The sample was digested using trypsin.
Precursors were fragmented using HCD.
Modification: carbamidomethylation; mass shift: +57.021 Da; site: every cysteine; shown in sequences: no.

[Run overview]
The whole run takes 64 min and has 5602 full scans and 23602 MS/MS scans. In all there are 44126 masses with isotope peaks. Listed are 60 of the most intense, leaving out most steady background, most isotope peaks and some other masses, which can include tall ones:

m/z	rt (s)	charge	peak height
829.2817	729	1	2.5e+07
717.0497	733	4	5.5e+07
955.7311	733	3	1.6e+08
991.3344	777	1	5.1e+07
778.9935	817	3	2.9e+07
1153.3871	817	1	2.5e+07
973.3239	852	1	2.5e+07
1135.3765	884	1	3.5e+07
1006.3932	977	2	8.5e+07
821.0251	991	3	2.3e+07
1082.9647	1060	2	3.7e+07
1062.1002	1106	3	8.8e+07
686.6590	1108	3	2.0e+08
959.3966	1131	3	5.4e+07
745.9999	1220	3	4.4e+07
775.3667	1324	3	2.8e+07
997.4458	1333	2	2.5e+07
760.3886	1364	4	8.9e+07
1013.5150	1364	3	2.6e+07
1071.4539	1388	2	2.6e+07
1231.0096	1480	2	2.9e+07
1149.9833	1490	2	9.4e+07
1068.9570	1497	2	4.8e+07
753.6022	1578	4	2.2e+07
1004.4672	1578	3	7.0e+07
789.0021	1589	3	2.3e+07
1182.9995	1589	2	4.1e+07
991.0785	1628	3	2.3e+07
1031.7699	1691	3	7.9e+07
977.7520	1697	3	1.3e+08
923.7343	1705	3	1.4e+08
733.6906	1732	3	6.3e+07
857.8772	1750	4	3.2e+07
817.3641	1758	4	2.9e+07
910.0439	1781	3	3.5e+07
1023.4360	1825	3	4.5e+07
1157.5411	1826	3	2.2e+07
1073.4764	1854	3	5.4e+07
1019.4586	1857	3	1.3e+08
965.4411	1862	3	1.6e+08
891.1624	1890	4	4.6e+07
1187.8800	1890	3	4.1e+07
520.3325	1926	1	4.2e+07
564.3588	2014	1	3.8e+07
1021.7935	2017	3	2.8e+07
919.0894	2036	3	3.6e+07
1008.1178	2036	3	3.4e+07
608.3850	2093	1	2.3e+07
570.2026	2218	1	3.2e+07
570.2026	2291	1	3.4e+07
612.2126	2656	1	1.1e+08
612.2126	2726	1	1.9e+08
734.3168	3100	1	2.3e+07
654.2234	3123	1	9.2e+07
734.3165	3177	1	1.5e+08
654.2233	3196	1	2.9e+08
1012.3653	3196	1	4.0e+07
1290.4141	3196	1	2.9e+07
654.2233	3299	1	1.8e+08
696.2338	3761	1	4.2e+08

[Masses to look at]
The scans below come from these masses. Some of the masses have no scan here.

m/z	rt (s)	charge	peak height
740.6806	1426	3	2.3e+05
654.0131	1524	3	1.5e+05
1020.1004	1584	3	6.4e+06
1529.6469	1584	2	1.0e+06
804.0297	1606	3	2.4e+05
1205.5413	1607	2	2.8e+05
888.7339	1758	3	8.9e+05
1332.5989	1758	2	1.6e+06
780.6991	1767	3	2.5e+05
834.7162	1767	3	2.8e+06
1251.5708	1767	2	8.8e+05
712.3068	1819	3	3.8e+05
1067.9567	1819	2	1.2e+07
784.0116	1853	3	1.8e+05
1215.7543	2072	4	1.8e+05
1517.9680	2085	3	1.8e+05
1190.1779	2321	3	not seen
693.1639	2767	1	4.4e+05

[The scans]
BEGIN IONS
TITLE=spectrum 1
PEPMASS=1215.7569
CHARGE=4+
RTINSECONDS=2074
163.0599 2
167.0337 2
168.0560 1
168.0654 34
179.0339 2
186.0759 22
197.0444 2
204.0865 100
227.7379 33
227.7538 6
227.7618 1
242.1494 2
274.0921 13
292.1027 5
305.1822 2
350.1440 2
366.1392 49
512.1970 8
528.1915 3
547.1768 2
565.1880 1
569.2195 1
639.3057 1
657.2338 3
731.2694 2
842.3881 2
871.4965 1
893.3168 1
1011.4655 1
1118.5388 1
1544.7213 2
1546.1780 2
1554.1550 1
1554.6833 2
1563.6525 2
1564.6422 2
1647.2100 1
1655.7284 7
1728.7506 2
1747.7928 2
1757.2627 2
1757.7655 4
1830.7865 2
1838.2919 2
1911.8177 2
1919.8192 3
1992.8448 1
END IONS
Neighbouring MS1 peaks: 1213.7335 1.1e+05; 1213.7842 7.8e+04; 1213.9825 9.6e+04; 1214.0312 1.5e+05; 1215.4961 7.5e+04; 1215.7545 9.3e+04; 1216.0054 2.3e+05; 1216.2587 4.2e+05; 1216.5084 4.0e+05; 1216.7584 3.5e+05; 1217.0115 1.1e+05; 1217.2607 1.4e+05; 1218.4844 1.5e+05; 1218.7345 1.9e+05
Fragment matches: none
Candidate peptides: no confident match

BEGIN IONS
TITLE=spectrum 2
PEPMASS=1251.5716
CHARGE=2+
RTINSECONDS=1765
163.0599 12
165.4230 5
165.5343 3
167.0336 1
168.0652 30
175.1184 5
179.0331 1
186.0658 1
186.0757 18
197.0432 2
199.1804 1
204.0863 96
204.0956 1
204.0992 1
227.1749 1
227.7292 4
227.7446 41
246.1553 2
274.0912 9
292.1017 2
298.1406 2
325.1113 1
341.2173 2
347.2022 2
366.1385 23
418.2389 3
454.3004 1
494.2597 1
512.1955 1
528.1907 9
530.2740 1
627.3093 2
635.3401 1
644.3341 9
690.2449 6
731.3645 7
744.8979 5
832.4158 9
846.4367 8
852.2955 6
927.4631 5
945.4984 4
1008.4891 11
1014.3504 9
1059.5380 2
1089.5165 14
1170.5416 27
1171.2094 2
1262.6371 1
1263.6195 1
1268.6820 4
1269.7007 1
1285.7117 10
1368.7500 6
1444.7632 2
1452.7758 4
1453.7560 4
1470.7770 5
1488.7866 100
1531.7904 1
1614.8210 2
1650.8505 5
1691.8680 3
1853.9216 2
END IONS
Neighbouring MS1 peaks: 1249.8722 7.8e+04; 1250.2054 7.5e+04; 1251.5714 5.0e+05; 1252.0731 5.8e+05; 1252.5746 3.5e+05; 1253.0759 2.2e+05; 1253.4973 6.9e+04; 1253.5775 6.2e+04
Fragment matches: 175.1184 [y(1) +R], 246.1553 [y(2) +A], 347.2022 [y(3) +T], 418.2389 [y(4) +A], 644.3341 [y(6) +PE], 731.3645 [y(7) +S], 832.4158 [y(8) +T], 945.4984 [y(9) +L], 1059.5380 [y(10) +N], 530.2740 [y(10)(2+)], 227.1749 [b(2) +LL], 341.2173 [b(3) +N], 454.3004 [b(4) +L], 627.3093 [y(6)-NH3], 199.1804 [a(2)], 168.0652 [ox HexNAc-2H2O], 186.0757 [ox HexNAc-H2O], 204.0863 [ox HexNAc], 366.1385 [ox HexHexNAc], 528.1907 [ox Hex2HexNAc], 744.8979 [Y1(2+)], 846.4367 [Y2(2+)], 927.4631 [Y3(2+)], 1008.4891 [Y4(2+)], 1089.5165 [Y5(2+)], 1285.7117 [Y0], 1488.7866 [Y1], 1691.8680 [Y2], 1853.9216 [Y3], 298.1406 [internal PEA]
Candidate peptides:
1. LLNLTSPEATAR, glycosylated (about 1216 Da of glycan, composition uncertain) | probable

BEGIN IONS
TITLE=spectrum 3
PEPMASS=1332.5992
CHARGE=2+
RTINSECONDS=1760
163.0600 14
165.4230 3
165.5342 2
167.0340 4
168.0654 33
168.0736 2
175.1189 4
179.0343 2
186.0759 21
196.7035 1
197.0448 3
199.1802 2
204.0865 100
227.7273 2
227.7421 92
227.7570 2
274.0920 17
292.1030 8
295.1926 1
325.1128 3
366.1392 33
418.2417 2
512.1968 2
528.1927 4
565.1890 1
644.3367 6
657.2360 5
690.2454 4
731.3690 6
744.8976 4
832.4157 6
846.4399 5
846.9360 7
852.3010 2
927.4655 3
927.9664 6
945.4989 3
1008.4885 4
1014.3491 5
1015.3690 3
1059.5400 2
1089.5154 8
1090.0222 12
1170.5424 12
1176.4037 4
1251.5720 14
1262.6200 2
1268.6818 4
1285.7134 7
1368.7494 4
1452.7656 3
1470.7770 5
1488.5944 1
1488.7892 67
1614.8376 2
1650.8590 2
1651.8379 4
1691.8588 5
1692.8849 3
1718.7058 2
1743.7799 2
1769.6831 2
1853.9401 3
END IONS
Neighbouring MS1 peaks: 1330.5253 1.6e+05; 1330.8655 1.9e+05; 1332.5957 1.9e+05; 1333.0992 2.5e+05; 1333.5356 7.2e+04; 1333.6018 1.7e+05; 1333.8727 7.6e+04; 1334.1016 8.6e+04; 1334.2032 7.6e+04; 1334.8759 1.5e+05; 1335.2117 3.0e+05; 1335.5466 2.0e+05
Fragment matches: 175.1189 [y(1) +R], 418.2417 [y(4) +ATA], 644.3367 [y(6) +PE], 731.3690 [y(7) +S], 832.4157 [y(8) +T], 945.4989 [y(9) +L], 1059.5400 [y(10) +N], 199.1802 [a(2)], 168.0654 [ox HexNAc-2H2O], 186.0759 [ox HexNAc-H2O], 204.0865 [ox HexNAc], 366.1392 [ox HexHexNAc], 528.1927 [ox Hex2HexNAc], 744.8976 [Y1(2+)], 846.4399 [Y2(2+)], 927.4655 [Y3(2+)], 1008.4885 [Y4(2+)], 1089.5154 [Y5(2+)], 1285.7134 [Y0], 1488.7892 [Y1], 1691.8588 [Y2], 846.9360 [Y2(2+) M+1], 927.9664 [Y3(2+) M+1], 1090.0222 [Y5(2+) M+1]
Candidate peptides:
1. LLNLTSPEATAR plus an N-glycan near 1378 Da; its composition is open | probable

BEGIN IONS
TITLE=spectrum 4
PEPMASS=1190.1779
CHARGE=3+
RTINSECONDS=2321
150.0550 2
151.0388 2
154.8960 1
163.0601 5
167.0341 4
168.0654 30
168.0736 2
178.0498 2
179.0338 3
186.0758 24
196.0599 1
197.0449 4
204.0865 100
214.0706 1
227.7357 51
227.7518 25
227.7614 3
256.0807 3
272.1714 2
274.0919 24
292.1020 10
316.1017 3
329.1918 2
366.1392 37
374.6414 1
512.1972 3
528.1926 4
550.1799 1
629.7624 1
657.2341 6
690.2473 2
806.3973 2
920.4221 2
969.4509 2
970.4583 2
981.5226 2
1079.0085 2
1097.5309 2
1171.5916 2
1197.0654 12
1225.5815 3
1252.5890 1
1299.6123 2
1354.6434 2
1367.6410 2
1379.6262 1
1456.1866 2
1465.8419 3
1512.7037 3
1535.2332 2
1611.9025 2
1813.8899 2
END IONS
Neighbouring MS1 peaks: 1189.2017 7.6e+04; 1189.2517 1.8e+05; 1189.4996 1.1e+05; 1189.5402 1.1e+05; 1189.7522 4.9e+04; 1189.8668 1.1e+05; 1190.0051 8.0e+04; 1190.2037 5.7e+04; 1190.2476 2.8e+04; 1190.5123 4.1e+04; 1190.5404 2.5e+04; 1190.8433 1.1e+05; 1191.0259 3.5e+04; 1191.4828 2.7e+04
Fragment matches: 272.1714 [y(2) +PR], 329.1918 [y(3) +G], 806.3973 [y(7)], 969.4509 [y(8) +Y], 1097.5309 [y(9) +Q], 1225.5815 [y(10) +Q], 1512.7037 [y(12) +TW], 1813.8899 [y(15) +STL], 1367.6410 [b(11)-NH3], 168.0654 [ox HexNAc-2H2O], 186.0758 [ox HexNAc-H2O], 204.0865 [ox HexNAc], 366.1392 [ox HexHexNAc], 528.1926 [ox Hex2HexNAc], 1197.0654 [Y1(2+)], 1379.6262 [Y3(2+)], 970.4583 [y(8) M+1]
Candidate peptides:
1. VYNSTLTWQQYGFLCGPR with an N-glycan of about 1378 Da, composition not settled | probable

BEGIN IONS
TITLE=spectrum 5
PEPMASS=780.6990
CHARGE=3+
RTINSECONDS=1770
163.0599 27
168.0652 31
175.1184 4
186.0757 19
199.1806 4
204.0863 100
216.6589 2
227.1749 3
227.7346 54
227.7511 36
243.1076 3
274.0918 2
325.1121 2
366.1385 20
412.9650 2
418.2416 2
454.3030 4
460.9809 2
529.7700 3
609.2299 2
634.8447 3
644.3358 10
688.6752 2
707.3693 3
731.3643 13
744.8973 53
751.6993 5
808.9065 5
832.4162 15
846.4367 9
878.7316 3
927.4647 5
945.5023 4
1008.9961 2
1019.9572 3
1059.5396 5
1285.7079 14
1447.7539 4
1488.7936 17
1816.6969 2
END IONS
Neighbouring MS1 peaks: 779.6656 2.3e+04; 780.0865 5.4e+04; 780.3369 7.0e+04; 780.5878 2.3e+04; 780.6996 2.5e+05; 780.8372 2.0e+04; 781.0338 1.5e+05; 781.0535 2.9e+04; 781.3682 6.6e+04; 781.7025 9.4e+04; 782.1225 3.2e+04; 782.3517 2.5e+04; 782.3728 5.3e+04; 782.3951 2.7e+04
Fragment matches: 175.1184 [y(1) +R], 418.2416 [y(4) +ATA], 644.3358 [y(6) +PE], 731.3643 [y(7) +S], 832.4162 [y(8) +T], 945.5023 [y(9) +L], 1059.5396 [y(10) +N], 227.1749 [b(2) +LL], 454.3030 [b(4) +NL], 199.1806 [a(2)], 168.0652 [ox HexNAc-2H2O], 186.0757 [ox HexNAc-H2O], 204.0863 [ox HexNAc], 366.1385 [ox HexHexNAc], 744.8973 [Y1(2+)], 846.4367 [Y2(2+)], 927.4647 [Y3(2+)], 1285.7079 [Y0], 1488.7936 [Y1]
Candidate peptides:
1. LLN(HexNAc2Hex4)LTSPEATAR | probable

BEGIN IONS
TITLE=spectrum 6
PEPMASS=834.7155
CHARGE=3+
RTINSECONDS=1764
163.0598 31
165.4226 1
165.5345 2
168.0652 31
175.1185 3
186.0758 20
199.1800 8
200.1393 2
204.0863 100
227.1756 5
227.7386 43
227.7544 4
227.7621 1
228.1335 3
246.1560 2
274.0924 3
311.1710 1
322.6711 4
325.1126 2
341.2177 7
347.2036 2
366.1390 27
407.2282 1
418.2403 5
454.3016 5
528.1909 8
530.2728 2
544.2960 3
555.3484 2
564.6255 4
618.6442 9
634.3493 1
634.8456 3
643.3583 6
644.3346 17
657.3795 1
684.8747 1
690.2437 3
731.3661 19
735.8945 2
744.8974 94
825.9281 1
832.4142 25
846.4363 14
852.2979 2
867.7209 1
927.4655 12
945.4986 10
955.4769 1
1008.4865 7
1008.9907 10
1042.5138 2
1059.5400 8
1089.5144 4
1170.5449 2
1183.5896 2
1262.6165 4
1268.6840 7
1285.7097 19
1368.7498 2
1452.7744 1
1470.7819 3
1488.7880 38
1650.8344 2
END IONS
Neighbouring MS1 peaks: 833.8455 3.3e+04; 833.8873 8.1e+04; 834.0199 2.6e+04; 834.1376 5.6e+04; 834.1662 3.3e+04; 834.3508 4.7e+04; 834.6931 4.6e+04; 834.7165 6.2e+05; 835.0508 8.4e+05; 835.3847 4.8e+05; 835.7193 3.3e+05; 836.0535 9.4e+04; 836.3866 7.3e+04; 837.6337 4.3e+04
Fragment matches: 175.1185 [y(1) +R], 246.1560 [y(2) +A], 347.2036 [y(3) +T], 418.2403 [y(4) +A], 644.3346 [y(6) +PE], 322.6711 [y(6)(2+)], 731.3661 [y(7) +S], 832.4142 [y(8) +T], 945.4986 [y(9) +L], 1059.5400 [y(10) +N], 530.2728 [y(10)(2+)], 227.1756 [b(2) +LL], 341.2177 [b(3) +N], 454.3016 [b(4) +L], 555.3484 [b(5) +T], 1042.5138 [y(10)-NH3], 199.1800 [a(2)], 168.0652 [ox HexNAc-2H2O], 186.0758 [ox HexNAc-H2O], 204.0863 [ox HexNAc], 366.1390 [ox HexHexNAc], 528.1909 [ox Hex2HexNAc], 564.6255 [Y2(3+)], 618.6442 [Y3(3+)], 643.3583 [Y0(2+)], 744.8974 [Y1(2+)], 846.4363 [Y2(2+)], 927.4655 [Y3(2+)], 1008.4865 [Y4(2+)], 1089.5144 [Y5(2+)], 1285.7097 [Y0], 1488.7880 [Y1], 200.1393 [internal LN-CO], 228.1335 [internal LN], 1008.9907 [Y4(2+) M+1]
Candidate peptides:
1. LLN(HexNAc2Hex5)LTSPEATAR | probable

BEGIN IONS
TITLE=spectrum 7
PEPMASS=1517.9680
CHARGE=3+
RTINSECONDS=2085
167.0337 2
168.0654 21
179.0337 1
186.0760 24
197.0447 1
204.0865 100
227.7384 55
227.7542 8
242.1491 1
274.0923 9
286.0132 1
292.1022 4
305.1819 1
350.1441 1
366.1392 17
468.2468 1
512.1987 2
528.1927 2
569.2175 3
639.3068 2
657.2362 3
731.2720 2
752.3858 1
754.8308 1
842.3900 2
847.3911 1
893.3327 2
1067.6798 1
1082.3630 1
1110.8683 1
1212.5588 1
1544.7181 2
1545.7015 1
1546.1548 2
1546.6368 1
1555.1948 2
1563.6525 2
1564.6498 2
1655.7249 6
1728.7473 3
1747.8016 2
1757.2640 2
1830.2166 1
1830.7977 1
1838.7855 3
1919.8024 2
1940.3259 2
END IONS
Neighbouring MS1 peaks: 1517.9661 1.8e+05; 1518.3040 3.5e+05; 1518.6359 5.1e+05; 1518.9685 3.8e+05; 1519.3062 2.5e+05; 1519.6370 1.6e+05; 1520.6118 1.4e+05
Fragment matches: 305.1819 [y(3) +SAK], 468.2468 [y(4) +Y], 639.3068 [y(6) +GN], 752.3858 [y(7) +L], 1544.7181 [y(14)], 242.1491 [b(2) +LQ], 847.3911 [b(8)], 1563.6525 [b(13)], 168.0654 [ox HexNAc-2H2O], 186.0760 [ox HexNAc-H2O], 204.0865 [ox HexNAc], 366.1392 [ox HexHexNAc], 512.1987 [ox HexHexNAcFuc], 528.1927 [ox Hex2HexNAc], 1655.7249 [Y1(2+)], 1728.7473 [Y1+Fuc(2+)], 1757.2640 [Y2(2+)], 1564.6498 [b(13) M+1]
Candidate peptides:
1. LQAQDSGFYECYTPSTDTQYLGNYSAK with an N-glycan of about 1445 Da, composition not settled | probable

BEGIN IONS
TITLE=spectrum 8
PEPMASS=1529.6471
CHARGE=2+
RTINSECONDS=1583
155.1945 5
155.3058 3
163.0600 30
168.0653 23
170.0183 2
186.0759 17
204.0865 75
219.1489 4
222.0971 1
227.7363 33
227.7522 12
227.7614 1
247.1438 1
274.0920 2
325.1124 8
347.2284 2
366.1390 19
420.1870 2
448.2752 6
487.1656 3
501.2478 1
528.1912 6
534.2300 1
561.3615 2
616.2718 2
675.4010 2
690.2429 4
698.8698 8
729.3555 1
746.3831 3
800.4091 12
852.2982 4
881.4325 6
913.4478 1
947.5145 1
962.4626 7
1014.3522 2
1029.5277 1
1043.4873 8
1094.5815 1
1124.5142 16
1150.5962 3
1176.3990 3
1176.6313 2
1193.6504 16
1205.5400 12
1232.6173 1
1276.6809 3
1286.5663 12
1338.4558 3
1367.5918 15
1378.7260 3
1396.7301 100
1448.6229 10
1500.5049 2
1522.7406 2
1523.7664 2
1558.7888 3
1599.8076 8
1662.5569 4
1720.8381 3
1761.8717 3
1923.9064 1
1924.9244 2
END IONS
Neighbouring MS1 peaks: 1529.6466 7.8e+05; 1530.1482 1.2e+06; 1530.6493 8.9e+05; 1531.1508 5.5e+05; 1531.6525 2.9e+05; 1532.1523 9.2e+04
Fragment matches: 347.2284 [y(3) +TVK], 448.2752 [y(4) +T], 561.3615 [y(5) +L], 675.4010 [y(6) +N], 947.5145 [y(9) +GSQ], 1094.5815 [y(10) +F], 247.1438 [b(2) +VF], 746.3831 [b(7)], 501.2478 [b(5)-H2O], 616.2718 [b(6)-NH3], 729.3555 [b(7)-NH3], 1029.5277 [b(10)-H2O], 219.1489 [a(2)], 168.0653 [ox HexNAc-2H2O], 186.0759 [ox HexNAc-H2O], 204.0865 [ox HexNAc], 366.1390 [ox HexHexNAc], 528.1912 [ox Hex2HexNAc], 698.8698 [Y1(2+)], 800.4091 [Y2(2+)], 881.4325 [Y3(2+)], 962.4626 [Y4(2+)], 1043.4873 [Y5(2+)], 1193.6504 [Y0], 1396.7301 [Y1], 1599.8076 [Y2], 1761.8717 [Y3], 1923.9064 [Y4], 420.1870 [internal FGSQ], 1924.9244 [Y4 M+1]
Candidate peptides:
1. VFGSQN(HexNAc2Hex9)LTTVK | probable

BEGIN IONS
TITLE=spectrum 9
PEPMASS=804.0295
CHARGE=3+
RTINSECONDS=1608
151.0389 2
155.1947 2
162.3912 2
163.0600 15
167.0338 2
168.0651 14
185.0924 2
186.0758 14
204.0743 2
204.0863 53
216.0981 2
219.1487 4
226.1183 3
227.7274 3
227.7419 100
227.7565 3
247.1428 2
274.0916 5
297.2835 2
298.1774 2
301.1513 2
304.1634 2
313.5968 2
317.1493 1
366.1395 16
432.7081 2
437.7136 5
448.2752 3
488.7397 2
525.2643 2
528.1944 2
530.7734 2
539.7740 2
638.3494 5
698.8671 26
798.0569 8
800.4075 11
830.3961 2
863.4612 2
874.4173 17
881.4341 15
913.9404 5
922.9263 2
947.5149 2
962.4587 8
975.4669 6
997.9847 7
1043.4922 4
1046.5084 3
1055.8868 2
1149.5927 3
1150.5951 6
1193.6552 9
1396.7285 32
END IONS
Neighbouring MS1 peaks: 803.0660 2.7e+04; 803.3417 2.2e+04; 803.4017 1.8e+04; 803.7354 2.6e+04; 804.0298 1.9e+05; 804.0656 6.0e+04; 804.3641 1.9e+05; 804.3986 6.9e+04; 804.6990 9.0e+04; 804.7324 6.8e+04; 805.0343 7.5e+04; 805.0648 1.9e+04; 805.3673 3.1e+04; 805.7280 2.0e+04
Fragment matches: 448.2752 [y(4)], 947.5149 [y(9)], 247.1428 [b(2) +VF], 304.1634 [b(3) +G], 830.3961 [b(8)-NH3], 219.1487 [a(2)], 168.0651 [ox HexNAc-2H2O], 186.0758 [ox HexNAc-H2O], 204.0863 [ox HexNAc], 366.1395 [ox HexHexNAc], 528.1944 [ox Hex2HexNAc], 698.8671 [Y1(2+)], 800.4075 [Y2(2+)], 881.4341 [Y3(2+)], 962.4587 [Y4(2+)], 1043.4922 [Y5(2+)], 1193.6552 [Y0], 1396.7285 [Y1], 216.0981 [internal SQ]
Candidate peptides:
1. VFGSQN(HexNAc2Hex5)LTTVK | probable

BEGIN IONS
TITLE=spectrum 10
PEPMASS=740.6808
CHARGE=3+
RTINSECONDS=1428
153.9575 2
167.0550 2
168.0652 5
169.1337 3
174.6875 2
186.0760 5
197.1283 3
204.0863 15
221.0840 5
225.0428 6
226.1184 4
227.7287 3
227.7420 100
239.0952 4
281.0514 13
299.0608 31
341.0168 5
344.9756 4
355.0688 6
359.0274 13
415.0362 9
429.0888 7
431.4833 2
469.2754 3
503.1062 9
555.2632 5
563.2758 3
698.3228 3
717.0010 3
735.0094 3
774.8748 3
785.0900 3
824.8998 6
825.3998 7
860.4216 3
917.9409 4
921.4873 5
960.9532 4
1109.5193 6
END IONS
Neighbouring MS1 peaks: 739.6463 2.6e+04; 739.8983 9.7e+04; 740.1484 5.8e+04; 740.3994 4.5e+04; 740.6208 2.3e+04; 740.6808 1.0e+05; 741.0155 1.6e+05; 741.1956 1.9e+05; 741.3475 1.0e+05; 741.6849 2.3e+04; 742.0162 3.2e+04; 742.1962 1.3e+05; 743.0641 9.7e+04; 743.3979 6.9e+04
Fragment matches: 563.2758 [y(6)], 1109.5193 [y(12)], 555.2632 [y(12)(2+)], 824.8998 [y(17)(2+)], 860.4216 [y(18)(2+) +A], 960.9532 [y(20)(2+) +SN], 717.0010 [y(24)(3+)], 698.3228 [b(16)-NH3(2+)], 735.0094 [prec-NH3(3+)], 825.3998 [y(17)(2+) M+1]
Candidate peptides:
1. AGGGGSNATTLSHPGFGTSAGSSNK | uncertain

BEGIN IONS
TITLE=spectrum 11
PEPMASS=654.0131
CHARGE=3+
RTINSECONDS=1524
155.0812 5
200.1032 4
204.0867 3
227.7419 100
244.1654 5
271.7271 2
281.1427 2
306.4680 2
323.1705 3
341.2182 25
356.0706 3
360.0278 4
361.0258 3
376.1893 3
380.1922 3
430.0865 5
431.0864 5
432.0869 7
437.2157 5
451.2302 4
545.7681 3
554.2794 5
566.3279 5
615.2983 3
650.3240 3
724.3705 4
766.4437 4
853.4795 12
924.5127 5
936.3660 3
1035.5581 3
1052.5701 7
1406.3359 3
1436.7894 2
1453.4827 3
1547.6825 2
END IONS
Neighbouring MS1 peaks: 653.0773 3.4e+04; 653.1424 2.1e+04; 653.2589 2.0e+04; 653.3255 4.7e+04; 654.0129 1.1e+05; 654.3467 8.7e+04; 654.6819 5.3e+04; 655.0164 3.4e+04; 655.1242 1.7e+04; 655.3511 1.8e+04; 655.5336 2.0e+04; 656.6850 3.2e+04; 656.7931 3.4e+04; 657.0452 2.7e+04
Fragment matches: 244.1654 [y(2) +PK], 341.2182 [y(3) +P], 566.3279 [y(6) +GPA], 766.4437 [y(8) +IS], 853.4795 [y(9) +S], 924.5127 [y(10) +A], 200.1032 [b(2) +QA], 451.2302 [b(5) +GPP], 650.3240 [b(7) +QA], 554.2794 [b(11)(2+)], 545.7681 [b(11)-NH3(2+)], 323.1705 [internal PPQ], 380.1922 [internal GPPQ]
Candidate peptides:
1. QAGPPQATRQ(deam)ASISGPAPPK | uncertain
2. QAGPPQ(deam)ATRQASISGPAPPK | outside chance

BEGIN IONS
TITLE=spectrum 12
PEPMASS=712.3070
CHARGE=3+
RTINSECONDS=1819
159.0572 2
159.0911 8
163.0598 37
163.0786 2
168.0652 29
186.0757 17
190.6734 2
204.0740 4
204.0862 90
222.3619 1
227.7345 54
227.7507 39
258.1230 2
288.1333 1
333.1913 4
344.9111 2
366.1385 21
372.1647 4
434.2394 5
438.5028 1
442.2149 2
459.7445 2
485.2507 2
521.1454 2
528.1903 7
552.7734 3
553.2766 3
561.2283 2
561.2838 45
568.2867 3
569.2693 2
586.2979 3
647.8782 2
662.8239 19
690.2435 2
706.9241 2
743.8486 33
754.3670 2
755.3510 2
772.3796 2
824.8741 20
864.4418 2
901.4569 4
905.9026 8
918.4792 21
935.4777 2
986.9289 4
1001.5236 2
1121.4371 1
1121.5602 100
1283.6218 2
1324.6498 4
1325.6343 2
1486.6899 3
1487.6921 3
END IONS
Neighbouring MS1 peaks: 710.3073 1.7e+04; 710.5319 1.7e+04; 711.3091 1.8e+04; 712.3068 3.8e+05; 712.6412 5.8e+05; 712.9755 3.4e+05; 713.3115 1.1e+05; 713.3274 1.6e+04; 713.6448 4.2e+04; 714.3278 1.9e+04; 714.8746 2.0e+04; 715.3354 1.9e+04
Fragment matches: 333.1913 [y(2) +WK], 434.2394 [y(3) +T], 258.1230 [b(2) +WA], 372.1647 [b(3) +N], 485.2507 [b(4) +I], 586.2979 [b(5) +T], 772.3796 [b(6) +W], 568.2867 [b(5)-H2O], 569.2693 [b(5)-NH3], 754.3670 [b(6)-H2O], 755.3510 [b(6)-NH3], 168.0652 [ox HexNAc-2H2O], 186.0757 [ox HexNAc-H2O], 204.0862 [ox HexNAc], 366.1385 [ox HexHexNAc], 442.2149 [Y2(3+)], 459.7445 [Y0(2+)], 528.1903 [ox Hex2HexNAc], 561.2838 [Y1(2+)], 662.8239 [Y2(2+)], 743.8486 [Y3(2+)], 824.8741 [Y4(2+)], 905.9026 [Y5(2+)], 918.4792 [Y0], 1121.5602 [Y1], 1324.6498 [Y2], 1486.6899 [Y3], 288.1333 [internal TW], 159.0911 [immonium W], 1487.6921 [Y3 M+1]
Candidate peptides:
1. WAN(HexNAc2Hex5)ITWK | probable

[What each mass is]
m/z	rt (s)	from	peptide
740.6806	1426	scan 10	AGGGGSNATTLSHPGFGTSAGSSNK (uncertain)
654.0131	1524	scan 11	QAGPPQATRQ(deam)ASISGPAPPK (uncertain)
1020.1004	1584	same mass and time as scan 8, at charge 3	VFGSQN(HexNAc2Hex9)LTTVK
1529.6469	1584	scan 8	VFGSQN(HexNAc2Hex9)LTTVK
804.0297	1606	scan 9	VFGSQN(HexNAc2Hex5)LTTVK
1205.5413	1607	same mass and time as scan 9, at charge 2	VFGSQN(HexNAc2Hex5)LTTVK
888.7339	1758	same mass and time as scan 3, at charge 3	LLNLTSPEATAR carrying about 1378 Da of N-glycan of unsettled composition
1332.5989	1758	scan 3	LLNLTSPEATAR with an N-glycan of about 1378 Da, composition not settled
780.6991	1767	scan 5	LLN(HexNAc2Hex4)LTSPEATAR
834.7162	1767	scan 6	LLN(HexNAc2Hex5)LTSPEATAR
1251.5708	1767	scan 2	LLNLTSPEATAR plus an N-glycan near 1216 Da; its composition is open
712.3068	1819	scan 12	WAN(HexNAc2Hex5)ITWK
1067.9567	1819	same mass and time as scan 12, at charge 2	WAN(HexNAc2Hex5)ITWK
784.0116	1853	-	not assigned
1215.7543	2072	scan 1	not assigned
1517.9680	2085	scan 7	LQAQDSGFYECYTPSTDTQYLGNYSAK plus an N-glycan near 1445 Da; its composition is open
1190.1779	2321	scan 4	VYNSTLTWQQYGFLCGPR plus an N-glycan near 1378 Da; its composition is open
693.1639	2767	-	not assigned